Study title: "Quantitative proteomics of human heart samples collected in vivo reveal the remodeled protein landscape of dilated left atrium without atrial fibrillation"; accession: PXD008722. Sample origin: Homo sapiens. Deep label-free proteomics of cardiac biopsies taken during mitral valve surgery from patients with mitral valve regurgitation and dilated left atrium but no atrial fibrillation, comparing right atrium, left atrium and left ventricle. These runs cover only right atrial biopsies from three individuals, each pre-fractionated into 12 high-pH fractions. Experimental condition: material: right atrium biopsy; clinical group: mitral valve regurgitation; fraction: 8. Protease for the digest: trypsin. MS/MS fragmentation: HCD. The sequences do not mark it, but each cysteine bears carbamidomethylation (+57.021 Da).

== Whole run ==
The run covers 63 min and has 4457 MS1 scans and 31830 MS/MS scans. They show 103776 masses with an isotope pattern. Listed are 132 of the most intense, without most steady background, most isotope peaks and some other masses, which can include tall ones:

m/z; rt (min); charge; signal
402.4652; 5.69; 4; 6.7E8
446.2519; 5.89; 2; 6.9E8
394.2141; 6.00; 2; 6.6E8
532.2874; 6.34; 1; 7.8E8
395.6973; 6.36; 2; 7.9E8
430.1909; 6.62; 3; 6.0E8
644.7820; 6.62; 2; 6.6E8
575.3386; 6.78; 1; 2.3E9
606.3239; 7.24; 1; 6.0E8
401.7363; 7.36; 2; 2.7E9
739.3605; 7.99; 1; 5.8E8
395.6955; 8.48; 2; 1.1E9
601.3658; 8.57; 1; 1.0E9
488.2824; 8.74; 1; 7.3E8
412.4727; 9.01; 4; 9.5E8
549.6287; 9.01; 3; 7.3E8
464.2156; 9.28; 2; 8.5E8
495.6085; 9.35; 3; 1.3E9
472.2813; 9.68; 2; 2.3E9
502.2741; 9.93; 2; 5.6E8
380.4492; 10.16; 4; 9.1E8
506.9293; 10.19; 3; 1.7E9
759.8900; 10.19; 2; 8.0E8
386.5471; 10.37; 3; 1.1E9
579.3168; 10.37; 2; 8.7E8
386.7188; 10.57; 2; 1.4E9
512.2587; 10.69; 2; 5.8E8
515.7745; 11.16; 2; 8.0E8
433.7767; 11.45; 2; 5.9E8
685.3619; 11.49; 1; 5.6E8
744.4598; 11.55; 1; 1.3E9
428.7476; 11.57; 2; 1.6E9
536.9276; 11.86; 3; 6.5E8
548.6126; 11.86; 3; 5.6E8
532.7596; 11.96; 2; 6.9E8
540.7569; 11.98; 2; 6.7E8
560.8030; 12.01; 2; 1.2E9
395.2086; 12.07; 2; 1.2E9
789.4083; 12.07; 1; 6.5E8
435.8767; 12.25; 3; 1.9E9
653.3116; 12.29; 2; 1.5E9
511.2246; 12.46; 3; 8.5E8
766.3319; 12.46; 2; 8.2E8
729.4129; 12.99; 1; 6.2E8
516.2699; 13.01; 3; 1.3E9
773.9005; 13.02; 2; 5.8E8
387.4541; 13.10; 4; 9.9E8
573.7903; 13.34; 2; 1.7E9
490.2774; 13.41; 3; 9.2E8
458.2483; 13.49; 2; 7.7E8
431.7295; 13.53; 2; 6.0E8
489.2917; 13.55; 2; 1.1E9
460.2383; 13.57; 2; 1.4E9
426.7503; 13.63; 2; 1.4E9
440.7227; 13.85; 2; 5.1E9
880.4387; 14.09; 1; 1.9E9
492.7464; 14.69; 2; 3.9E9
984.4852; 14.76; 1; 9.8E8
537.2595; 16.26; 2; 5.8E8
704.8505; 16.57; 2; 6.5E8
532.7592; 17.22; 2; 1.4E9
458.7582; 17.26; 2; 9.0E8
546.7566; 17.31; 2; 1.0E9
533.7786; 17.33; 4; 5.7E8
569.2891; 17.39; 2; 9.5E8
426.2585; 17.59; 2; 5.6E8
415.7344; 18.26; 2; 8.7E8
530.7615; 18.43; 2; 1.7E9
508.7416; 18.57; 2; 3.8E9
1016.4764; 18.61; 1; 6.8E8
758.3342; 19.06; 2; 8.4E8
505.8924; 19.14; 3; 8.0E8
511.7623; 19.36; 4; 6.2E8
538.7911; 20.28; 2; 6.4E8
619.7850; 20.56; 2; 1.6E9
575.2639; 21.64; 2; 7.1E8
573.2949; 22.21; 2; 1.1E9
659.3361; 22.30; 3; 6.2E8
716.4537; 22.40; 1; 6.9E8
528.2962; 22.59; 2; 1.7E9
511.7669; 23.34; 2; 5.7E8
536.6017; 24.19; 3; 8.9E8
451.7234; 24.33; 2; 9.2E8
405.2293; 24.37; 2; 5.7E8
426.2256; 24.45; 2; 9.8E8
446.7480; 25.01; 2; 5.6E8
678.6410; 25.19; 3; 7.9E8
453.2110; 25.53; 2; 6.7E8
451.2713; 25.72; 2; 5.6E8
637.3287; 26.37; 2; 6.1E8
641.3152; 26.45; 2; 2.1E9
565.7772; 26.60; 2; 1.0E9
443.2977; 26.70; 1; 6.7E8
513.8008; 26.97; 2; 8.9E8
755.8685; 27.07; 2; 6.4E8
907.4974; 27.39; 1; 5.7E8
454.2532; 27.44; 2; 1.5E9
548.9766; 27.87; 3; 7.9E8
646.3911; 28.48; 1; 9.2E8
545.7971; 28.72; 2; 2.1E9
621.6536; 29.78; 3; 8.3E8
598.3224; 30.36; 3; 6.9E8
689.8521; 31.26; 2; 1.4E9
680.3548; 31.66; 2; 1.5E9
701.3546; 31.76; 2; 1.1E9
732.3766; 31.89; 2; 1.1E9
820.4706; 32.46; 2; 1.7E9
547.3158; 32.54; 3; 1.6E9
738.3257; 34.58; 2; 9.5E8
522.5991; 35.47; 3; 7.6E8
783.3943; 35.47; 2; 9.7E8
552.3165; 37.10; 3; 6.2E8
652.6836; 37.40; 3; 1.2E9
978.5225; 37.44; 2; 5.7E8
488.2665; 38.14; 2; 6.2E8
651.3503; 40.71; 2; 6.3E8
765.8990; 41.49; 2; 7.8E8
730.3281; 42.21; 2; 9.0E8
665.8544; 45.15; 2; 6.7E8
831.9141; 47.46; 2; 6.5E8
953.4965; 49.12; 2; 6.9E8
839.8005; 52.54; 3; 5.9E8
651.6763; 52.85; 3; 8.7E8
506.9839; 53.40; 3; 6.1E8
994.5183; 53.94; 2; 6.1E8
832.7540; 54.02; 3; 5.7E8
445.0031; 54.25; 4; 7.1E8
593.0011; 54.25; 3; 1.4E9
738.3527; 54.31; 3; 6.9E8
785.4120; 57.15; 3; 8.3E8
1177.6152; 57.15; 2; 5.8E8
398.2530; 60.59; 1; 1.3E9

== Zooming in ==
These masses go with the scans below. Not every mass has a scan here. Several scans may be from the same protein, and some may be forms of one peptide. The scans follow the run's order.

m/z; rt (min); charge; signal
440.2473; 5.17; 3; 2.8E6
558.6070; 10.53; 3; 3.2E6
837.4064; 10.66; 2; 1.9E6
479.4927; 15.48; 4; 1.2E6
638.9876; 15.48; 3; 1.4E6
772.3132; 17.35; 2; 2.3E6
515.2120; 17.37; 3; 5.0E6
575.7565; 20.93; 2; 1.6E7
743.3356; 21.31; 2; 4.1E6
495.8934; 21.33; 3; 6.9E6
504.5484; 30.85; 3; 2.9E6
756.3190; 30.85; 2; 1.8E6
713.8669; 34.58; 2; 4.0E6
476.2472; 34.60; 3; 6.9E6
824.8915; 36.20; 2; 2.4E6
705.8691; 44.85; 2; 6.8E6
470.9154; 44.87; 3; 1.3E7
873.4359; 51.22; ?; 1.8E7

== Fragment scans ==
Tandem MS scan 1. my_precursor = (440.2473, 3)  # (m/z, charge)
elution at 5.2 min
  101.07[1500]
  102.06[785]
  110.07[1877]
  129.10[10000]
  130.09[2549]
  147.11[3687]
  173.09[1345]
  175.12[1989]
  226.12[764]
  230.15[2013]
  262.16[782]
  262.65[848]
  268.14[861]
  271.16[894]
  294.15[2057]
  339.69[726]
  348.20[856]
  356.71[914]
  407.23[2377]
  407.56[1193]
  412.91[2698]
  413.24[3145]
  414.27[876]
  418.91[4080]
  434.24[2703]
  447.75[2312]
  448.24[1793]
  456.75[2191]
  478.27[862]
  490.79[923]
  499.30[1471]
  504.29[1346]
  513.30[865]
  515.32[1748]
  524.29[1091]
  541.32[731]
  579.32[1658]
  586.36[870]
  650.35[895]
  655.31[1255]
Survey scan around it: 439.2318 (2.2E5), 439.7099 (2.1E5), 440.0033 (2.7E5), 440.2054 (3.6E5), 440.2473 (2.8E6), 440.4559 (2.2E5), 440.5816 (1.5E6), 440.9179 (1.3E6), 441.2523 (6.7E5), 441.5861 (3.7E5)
Peak identities: 147.11 [y1 +K]; 294.15 [y2 +M[Oxidation]]; 407.23 [y3 +I]; 478.27 [y4 +A]; 579.32 [y5 +T]; 650.35 [y6 +A]; 541.32 [b4]; 271.16 [b4^2]; 456.75 [b8^2]; 513.30 [b9^2 +I]; 129.10 [y1-H2O]; 130.09 [y1-NH3]; 230.15 [y2-CH4SO]; 414.27 [y4-CH4SO]; 515.32 [y5-CH4SO]; 586.36 [y6-CH4SO]; 268.14 [b2-NH3]; 524.29 [b4-NH3]; 262.16 [b4-H2O^2]; 262.65 [b4-NH3^2]; 447.75 [b8-H2O^2]; 448.24 [b8-NH3^2]; 504.29 [b9-H2O^2]; 101.07 [a1]; 418.91 [precursor-CH4SO^3]; 434.24 [precursor-H2O^3]; 173.09 [AT internal]
What it could be: {"QRKQQATAIM[Oxidation]K": 0.99}
Source protein: Myozenin-2 (MYOZ2, Q9NPC6)

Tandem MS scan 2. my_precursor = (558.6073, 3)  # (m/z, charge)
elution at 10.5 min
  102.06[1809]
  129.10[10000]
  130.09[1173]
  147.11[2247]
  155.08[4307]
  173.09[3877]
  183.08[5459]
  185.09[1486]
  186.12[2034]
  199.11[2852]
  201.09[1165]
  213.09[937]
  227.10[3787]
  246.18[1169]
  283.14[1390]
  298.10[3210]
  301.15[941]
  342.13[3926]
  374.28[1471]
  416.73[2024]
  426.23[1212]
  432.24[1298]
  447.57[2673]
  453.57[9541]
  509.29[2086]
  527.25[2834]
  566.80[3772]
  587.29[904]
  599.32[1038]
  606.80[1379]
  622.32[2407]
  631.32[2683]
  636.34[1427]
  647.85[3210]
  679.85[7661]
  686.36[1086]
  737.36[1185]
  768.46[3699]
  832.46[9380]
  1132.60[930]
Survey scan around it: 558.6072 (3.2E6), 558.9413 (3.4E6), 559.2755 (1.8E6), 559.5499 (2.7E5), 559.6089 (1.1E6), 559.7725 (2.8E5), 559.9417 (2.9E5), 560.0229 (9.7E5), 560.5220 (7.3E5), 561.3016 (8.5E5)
Peak identities: 147.11 [y1 +K]; 246.18 [y2 +V]; 374.28 [y3 +K]; 636.34 [y5 +M[Oxidation]D]; 832.46 [y7 +PV]; 416.73 [y7^2]; 509.29 [y9^2 +GK]; 1132.60 [y10 +D]; 566.80 [y10^2]; 631.32 [y11^2 +E]; 679.85 [y12^2 +P]; 453.57 [y12^3]; 737.36 [y13^2 +D]; 201.09 [b2 +EA]; 129.10 [y1-H2O]; 130.09 [y1-NH3]; 768.46 [y7-CH4SO]; 599.32 [y11-CH4SO^2]; 622.32 [y11-H2O^2]; 647.85 [y12-CH4SO^2]; 183.08 [b2-H2O]; 298.10 [b3-H2O]; 102.06 [a1]; 173.09 [a2]; 185.09 [DP-CO internal]; 186.12 [GK internal]; 199.11 [PE-CO internal]; 213.09 [DP internal]; 227.10 [PE internal]; 301.15 [DGK internal]; 342.13 [DPE internal]; 527.25 [PEDGK internal]; 587.29 [PVM[Oxidation]DK internal]; 686.36 [PVM[Oxidation]DKV internal]
What it could be: {"EADPEDGKPVM[Oxidation]DKVK": 0.99}
Source protein: Calpastatin (CAST, P20810)

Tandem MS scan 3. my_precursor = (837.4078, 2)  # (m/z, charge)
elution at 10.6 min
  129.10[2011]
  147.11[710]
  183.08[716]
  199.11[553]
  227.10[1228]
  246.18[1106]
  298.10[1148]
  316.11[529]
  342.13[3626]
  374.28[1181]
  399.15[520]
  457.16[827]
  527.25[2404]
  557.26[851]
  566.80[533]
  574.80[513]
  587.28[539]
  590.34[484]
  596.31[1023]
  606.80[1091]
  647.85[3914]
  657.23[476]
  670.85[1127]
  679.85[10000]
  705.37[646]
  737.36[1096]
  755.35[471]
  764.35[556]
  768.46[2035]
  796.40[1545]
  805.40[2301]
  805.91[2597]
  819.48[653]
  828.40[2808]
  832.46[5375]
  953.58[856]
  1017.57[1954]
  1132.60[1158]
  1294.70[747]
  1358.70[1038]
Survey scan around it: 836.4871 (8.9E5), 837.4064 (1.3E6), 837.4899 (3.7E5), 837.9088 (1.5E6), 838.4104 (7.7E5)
Same neutral mass as scan 2, in a different charge state and at about the same time. Recurring here: scan 2's y1, y2, y3, y7, y10, y10^2, y12^2 and y13^2.
Peak identities: 147.11 [y1 +K]; 246.18 [y2 +V]; 374.28 [y3 +K]; 832.46 [y7]; 1017.57 [y9 +GK]; 1132.60 [y10 +D]; 566.80 [y10^2]; 1358.70 [y12 +PE]; 679.85 [y12^2]; 737.36 [y13^2 +D]; 316.11 [b3 +EAD]; 657.23 [b6 +PED]; 764.35 [b14^2]; 129.10 [y1-H2O]; 768.46 [y7-CH4SO]; 953.58 [y9-CH4SO]; 1294.70 [y12-CH4SO]; 647.85 [y12-CH4SO^2]; 670.85 [y12-H2O^2]; 705.37 [y13-CH4SO^2]; 183.08 [b2-H2O]; 298.10 [b3-H2O]; 755.35 [b14-H2O^2]; 805.40 [precursor-CH4SO^2]; 828.40 [precursor-H2O^2]; 199.11 [PE-CO internal]; 227.10 [PE internal]; 342.13 [DPE internal]; 399.15 [PEDG internal]; 457.16 [DPED internal]; 527.25 [PEDGK internal]; 587.28 [PVM[Oxidation]DK internal]; 805.91 [precursor-CH4SO^2 isotope]
What it could be: {"EADPEDGKPVM[Oxidation]DKVK": 0.99}
Source protein: Calpastatin (CAST, P20810)

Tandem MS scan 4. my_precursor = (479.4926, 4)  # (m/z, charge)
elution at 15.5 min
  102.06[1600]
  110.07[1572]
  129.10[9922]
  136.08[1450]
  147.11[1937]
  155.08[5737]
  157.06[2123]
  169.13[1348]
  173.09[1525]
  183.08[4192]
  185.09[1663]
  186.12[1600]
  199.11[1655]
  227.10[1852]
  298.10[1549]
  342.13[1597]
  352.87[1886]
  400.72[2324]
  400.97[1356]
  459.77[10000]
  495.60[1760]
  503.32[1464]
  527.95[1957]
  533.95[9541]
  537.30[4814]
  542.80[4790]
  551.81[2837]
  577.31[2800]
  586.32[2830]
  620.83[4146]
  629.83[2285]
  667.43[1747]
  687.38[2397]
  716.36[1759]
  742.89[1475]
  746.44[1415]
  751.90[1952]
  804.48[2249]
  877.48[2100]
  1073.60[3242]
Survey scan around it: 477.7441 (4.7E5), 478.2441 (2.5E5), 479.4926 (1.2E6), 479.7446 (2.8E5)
Relative to scan 3, this peptide measures about 241.14 Da heavier. Recurring here: scan 3's y1. Shifted by that mass, divided by the ion's charge: scan 3's y7 to 1073.60 (y9 here), y10^2 to 687.38 (y12^2 here).
Peak identities: 147.11 [y1 +K]; 503.32 [y4 +VKE]; 746.44 [y6 +DK]; 877.48 [y7 +M]; 1073.60 [y9 +PV]; 537.30 [y9^2]; 687.38 [y12^2 +DGK]; 751.90 [y13^2 +E]; 533.95 [y14^3 +P]; 400.72 [y14^4]; 129.10 [y1-H2O]; 742.89 [y13-H2O^2]; 183.08 [b2-H2O]; 298.10 [b3-H2O]; 102.06 [a1]; 173.09 [a2]; 342.13 [DPE internal]; 400.97 [y14^4 isotope]
What it could be: {"EADPEDGKPVMDKVKEK": 0.99}
Source protein: Calpastatin (CAST, P20810)

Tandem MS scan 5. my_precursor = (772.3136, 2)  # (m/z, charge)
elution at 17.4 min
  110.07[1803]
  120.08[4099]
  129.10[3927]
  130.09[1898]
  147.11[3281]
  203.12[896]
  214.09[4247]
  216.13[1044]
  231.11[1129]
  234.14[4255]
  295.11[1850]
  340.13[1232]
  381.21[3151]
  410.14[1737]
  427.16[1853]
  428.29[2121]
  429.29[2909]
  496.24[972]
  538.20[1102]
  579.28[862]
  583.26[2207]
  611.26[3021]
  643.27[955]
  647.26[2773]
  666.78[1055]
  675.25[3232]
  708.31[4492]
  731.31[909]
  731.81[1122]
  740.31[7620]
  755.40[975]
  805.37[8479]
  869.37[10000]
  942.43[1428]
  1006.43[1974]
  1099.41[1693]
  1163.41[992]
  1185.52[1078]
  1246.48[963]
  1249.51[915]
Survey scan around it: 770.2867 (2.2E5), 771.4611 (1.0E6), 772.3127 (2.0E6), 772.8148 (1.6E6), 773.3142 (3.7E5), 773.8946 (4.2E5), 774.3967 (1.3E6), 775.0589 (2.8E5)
Peak identities: 147.11 [y1 +K]; 234.14 [y2 +S]; 381.21 [y3 +F]; 496.24 [y4 +D]; 643.27 [y5 +M[Oxidation]]; 869.37 [y7 +PE]; 1006.43 [y8 +H]; 1249.51 [y10 +DQ]; 295.11 [b2 +FM[Oxidation]]; 410.14 [b3 +D]; 538.20 [b4 +Q]; 675.25 [b5 +H]; 1163.41 [b9]; 129.10 [y1-H2O]; 130.09 [y1-NH3]; 216.13 [y2-H2O]; 579.28 [y5-CH4SO]; 708.31 [y6-CH4SO]; 805.37 [y7-CH4SO]; 942.43 [y8-CH4SO]; 1185.52 [y10-CH4SO]; 231.11 [b2-CH4SO]; 611.26 [b5-CH4SO]; 1099.41 [b9-CH4SO]; 1246.48 [b10-CH4SO]; 647.26 [a5]; 740.31 [precursor-CH4SO^2]; 110.07 [imm. H]; 120.08 [imm. F]
What it could be: {"FM[Oxidation]DQHPEM[Oxidation]DFSK": 0.99}
Source protein: Nuclear migration protein nudC (NUDC, Q9Y266)

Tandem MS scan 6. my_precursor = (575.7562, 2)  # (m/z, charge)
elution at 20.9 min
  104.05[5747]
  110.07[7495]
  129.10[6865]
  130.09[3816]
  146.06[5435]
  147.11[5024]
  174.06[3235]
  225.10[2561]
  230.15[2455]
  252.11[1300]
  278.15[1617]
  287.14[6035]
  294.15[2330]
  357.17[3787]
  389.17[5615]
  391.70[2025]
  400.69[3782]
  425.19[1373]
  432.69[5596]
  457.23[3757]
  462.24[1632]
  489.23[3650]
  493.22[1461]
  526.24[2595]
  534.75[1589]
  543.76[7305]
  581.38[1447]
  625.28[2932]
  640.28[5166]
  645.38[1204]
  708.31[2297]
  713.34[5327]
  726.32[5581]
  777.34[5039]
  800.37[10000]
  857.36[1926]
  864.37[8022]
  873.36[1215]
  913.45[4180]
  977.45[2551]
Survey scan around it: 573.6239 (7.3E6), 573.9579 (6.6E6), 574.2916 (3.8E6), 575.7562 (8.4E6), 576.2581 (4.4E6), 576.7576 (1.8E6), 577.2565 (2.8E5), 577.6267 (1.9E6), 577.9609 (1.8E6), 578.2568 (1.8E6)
Peak identities: 147.11 [y1 +K]; 294.15 [y2 +M[Oxidation]]; 425.19 [y3 +M]; 526.24 [y4 +T]; 640.28 [y5 +N]; 777.34 [y6 +H]; 389.17 [y6^2]; 864.37 [y7 +S]; 432.69 [y7^2]; 977.45 [y8 +L]; 489.23 [y8^2]; 174.06 [b1 +[Acetyl]-M]; 287.14 [b2 +L]; 625.28 [b5 +SHN]; 726.32 [b6 +T]; 857.36 [b7 +M]; 129.10 [y1-H2O]; 130.09 [y1-NH3]; 230.15 [y2-CH4SO]; 462.24 [y4-CH4SO]; 713.34 [y6-CH4SO]; 357.17 [y6-CH4SO^2]; 800.37 [y7-CH4SO]; 400.69 [y7-CH4SO^2]; 913.45 [y8-CH4SO]; 457.23 [y8-CH4SO^2]; 493.22 [b4-H2O]; 708.31 [b6-H2O]; 146.06 [a1]; 543.76 [precursor-CH4SO^2]; 225.10 [SH internal]; 252.11 [HN internal]; 104.05 [imm. M]; 110.07 [imm. H]
What it could be: {"[Acetyl]-MLSHNTMM[Oxidation]K": 0.65, "[Acetyl]-MLSHNTM[Oxidation]MK": 0.30}
Too few site-determining ions to place the modification firmly.
Source protein: Myozenin-2 (MYOZ2, Q9NPC6)

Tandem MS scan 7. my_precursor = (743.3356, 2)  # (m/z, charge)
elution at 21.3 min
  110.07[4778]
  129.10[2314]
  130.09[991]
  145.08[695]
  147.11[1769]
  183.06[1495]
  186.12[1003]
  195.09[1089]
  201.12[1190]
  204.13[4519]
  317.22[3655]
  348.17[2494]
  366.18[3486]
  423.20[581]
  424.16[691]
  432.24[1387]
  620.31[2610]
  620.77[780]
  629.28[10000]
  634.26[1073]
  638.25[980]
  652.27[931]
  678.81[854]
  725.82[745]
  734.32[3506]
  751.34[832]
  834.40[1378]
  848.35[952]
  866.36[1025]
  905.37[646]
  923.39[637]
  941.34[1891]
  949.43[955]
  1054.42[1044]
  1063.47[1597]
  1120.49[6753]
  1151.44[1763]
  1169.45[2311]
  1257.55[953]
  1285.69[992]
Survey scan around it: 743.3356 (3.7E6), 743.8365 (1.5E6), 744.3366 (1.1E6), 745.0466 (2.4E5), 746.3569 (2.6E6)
Peak identities: 147.11 [y1 +K]; 204.13 [y2 +G]; 317.22 [y3 +L]; 432.24 [y4 +D]; 620.31 [y6 +GM]; 834.40 [y8 +VD]; 949.43 [y9 +D]; 1063.47 [y10 +N]; 1120.49 [y11 +G]; 1257.55 [y12 +H]; 629.28 [y12^2]; 678.81 [y13^2 +V]; 366.18 [b3 +EVH]; 423.20 [b4 +G]; 652.27 [b6 +ND]; 751.34 [b7 +V]; 866.36 [b8 +D]; 1054.42 [b10 +GM]; 1169.45 [b11 +D]; 129.10 [y1-H2O]; 130.09 [y1-NH3]; 186.12 [y2-H2O]; 620.77 [y12-NH3^2]; 348.17 [b3-H2O]; 634.26 [b6-H2O]; 848.35 [b8-H2O]; 905.37 [b9-H2O]; 1151.44 [b11-H2O]; 201.12 [a2]; 734.32 [precursor-H2O^2]; 195.09 [HG internal]; 424.16 [HGND internal]; 110.07 [imm. H]
What it could be: {"EVHGNDVDGMDLGK": 0.99}
Source protein: Myozenin-2 (MYOZ2, Q9NPC6)

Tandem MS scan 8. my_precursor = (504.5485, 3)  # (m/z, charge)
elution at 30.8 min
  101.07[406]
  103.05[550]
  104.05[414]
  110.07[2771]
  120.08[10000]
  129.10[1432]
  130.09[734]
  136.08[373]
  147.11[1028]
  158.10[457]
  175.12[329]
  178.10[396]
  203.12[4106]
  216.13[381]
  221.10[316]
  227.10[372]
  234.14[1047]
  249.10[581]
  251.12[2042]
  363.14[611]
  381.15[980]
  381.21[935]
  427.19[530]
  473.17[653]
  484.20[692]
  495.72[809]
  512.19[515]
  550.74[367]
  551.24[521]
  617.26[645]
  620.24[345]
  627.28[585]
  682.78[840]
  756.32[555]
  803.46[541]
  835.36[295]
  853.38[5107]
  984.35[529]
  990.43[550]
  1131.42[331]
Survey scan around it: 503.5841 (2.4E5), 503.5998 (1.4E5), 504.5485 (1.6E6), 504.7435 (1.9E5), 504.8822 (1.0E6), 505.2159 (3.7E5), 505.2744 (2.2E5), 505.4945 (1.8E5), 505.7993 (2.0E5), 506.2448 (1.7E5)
Against scan 5, this peptide measures about 31.99 Da lighter. Recurring here: scan 5's y1, y2 and y3. Moved by the same mass: that scan's b9 to 1131.42.
Peak identities: 147.11 [y1 +K]; 234.14 [y2 +S]; 381.21 [y3 +F]; 627.28 [y5 +MD]; 853.38 [y7 +PE]; 427.19 [y7^2]; 990.43 [y8 +H]; 495.72 [y8^2]; 617.26 [y10^2 +DQ]; 682.78 [y11^2 +M]; 1131.42 [b9]; 129.10 [y1-H2O]; 130.09 [y1-NH3]; 216.13 [y2-H2O]; 835.36 [y7-H2O]; 550.74 [y9-H2O^2]; 551.24 [y9-NH3^2]; 251.12 [a2]; 756.32 [precursor^2]; 227.10 [PE internal]; 381.15 [DQH internal]; 473.17 [PEMD internal]; 512.19 [MDQH internal]; 620.24 [PEMDF internal]; 101.07 [imm. Q]; 104.05 [imm. M]; 110.07 [imm. H]; 120.08 [imm. F]
What it could be: {"FMDQHPEMDFSK": 0.99}
Source protein: Nuclear migration protein nudC (NUDC, Q9Y266)

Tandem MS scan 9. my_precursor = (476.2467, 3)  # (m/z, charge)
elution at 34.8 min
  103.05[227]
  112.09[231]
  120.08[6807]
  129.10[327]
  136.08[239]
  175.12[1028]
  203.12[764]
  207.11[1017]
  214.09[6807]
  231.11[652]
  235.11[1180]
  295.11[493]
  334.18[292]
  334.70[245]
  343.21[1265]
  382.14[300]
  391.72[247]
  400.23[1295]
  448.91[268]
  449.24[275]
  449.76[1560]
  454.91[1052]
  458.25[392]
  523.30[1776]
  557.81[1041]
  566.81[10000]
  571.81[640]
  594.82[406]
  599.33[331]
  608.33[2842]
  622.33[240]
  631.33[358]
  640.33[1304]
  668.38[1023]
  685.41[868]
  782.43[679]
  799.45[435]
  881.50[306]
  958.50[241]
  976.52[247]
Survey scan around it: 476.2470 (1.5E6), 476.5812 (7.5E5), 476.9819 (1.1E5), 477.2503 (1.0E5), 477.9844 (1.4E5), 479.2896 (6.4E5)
Peak identities: 175.12 [y1 +R]; 685.41 [y6]; 343.21 [y6^2]; 799.45 [y7 +N]; 400.23 [y7^2]; 449.76 [y8^2 +V]; 523.30 [y9^2 +F]; 566.81 [y10^2 +S]; 640.33 [y11^2 +M[Oxidation]]; 295.11 [b2 +FM[Oxidation]]; 382.14 [b3 +S]; 458.25 [y4-NH3]; 668.38 [y6-NH3]; 334.70 [y6-NH3^2]; 782.43 [y7-NH3]; 391.72 [y7-NH3^2]; 881.50 [y8-NH3]; 557.81 [y10-H2O^2]; 608.33 [y11-CH4SO^2]; 631.33 [y11-H2O^2]; 231.11 [b2-CH4SO]; 454.91 [precursor-CH4SO^3]; 207.11 [SF-CO internal]; 235.11 [SF internal]; 334.18 [SFV internal]; 112.09 [imm. R-NH3]; 120.08 [imm. F]
What it could be: {"FM[Oxidation]SFVNPLSGRR": 0.99}
Source protein: Myozenin-2 (MYOZ2, Q9NPC6)

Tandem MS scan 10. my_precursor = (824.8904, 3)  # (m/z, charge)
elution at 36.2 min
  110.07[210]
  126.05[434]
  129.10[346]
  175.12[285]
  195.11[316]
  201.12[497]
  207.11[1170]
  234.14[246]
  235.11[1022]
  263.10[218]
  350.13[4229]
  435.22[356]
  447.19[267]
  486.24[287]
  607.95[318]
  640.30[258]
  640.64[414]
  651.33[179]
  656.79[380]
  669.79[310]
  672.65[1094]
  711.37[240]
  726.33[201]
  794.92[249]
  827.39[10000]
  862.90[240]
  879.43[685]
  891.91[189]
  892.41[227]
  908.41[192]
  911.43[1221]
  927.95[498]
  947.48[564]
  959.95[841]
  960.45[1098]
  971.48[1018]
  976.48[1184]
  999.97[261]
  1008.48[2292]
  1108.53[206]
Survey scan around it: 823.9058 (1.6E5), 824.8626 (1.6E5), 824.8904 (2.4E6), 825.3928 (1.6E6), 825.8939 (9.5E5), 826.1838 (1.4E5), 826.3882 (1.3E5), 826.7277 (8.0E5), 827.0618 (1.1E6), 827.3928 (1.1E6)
Peak identities: no assignments
What it could be: unknown

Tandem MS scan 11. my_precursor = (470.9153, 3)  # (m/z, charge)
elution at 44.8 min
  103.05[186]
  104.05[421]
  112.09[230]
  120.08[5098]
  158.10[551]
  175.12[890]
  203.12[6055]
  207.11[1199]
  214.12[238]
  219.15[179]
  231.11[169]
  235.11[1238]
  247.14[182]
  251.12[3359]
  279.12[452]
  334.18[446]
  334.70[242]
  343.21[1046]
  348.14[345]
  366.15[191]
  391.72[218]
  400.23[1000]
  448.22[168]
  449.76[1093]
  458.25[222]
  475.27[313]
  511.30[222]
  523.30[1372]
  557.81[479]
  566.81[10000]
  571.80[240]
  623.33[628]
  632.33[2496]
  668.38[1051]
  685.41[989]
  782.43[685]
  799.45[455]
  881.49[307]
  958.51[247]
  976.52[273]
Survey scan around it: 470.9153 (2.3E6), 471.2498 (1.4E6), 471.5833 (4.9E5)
Compared with scan 9, this peptide measures about 15.99 Da lighter. Recurring here: that scan's y1, y6, y6^2, y7, y7^2, y8^2, y9^2 and y10^2. Shifted by that mass, divided by the ion's charge: scan 9's b2 to 279.12, b3 to 366.15, y11^2 to 632.33.
Peak identities: 175.12 [y1 +R]; 475.27 [y4 +SGR]; 685.41 [y6 +PL]; 343.21 [y6^2]; 799.45 [y7 +N]; 400.23 [y7^2]; 449.76 [y8^2 +V]; 523.30 [y9^2 +F]; 566.81 [y10^2 +S]; 632.33 [y11^2 +M]; 279.12 [b2 +FM]; 366.15 [b3 +S]; 458.25 [y4-NH3]; 668.38 [y6-NH3]; 334.70 [y6-NH3^2]; 782.43 [y7-NH3]; 391.72 [y7-NH3^2]; 881.49 [y8-NH3]; 557.81 [y10-H2O^2]; 623.33 [y11-H2O^2]; 348.14 [b3-H2O]; 251.12 [a2]; 207.11 [SF-CO internal]; 214.12 [VN internal]; 219.15 [FV-CO internal]; 235.11 [SF internal]; 247.14 [FV internal]; 334.18 [SFV internal]; 448.22 [SFVN internal]; 511.30 [PLSGR internal]; 104.05 [imm. M]; 112.09 [imm. R-NH3]; 120.08 [imm. F]
What it could be: {"FMSFVNPLSGRR": 0.99}
Source protein: Myozenin-2 (MYOZ2, Q9NPC6)

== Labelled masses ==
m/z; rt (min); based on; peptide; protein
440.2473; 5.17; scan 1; QRKQQATAIM[Oxidation]K; MYOZ2
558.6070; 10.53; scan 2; EADPEDGKPVM[Oxidation]DKVK; CAST
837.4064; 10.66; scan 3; EADPEDGKPVM[Oxidation]DKVK; CAST
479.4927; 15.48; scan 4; EADPEDGKPVMDKVKEK; CAST
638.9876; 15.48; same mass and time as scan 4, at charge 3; EADPEDGKPVMDKVKEK; CAST
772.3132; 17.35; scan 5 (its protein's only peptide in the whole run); FM[Oxidation]DQHPEM[Oxidation]DFSK; NUDC (rests on one peptide)
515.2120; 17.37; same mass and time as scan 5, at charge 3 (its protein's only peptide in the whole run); FM[Oxidation]DQHPEM[Oxidation]DFSK; NUDC (rests on one peptide)
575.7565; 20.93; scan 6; [Acetyl]-MLSHNTMM[Oxidation]K (site uncertain); MYOZ2
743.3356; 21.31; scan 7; EVHGNDVDGMDLGK; MYOZ2
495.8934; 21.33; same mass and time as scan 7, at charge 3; EVHGNDVDGMDLGK; MYOZ2
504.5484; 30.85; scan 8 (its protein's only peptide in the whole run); FMDQHPEMDFSK; NUDC (rests on one peptide)
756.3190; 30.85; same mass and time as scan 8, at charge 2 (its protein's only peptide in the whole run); FMDQHPEMDFSK; NUDC (rests on one peptide)
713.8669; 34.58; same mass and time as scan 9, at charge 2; FM[Oxidation]SFVNPLSGRR; MYOZ2
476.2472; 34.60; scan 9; FM[Oxidation]SFVNPLSGRR; MYOZ2
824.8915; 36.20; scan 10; not assigned; -
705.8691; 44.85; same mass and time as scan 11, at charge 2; FMSFVNPLSGRR; MYOZ2
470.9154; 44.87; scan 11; FMSFVNPLSGRR; MYOZ2
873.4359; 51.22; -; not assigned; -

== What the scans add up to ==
- Scans 1, 6, 7, 9 and 11: 4 peptides of Myozenin-2 (MYOZ2, Q9NPC6). These scans cover residues 1-34 and 219-230 of its 264 residues.
- Scans 2, 3 and 4: 2 peptides of Calpastatin (CAST, P20810). These scans cover residues 445-461 of its 708 residues.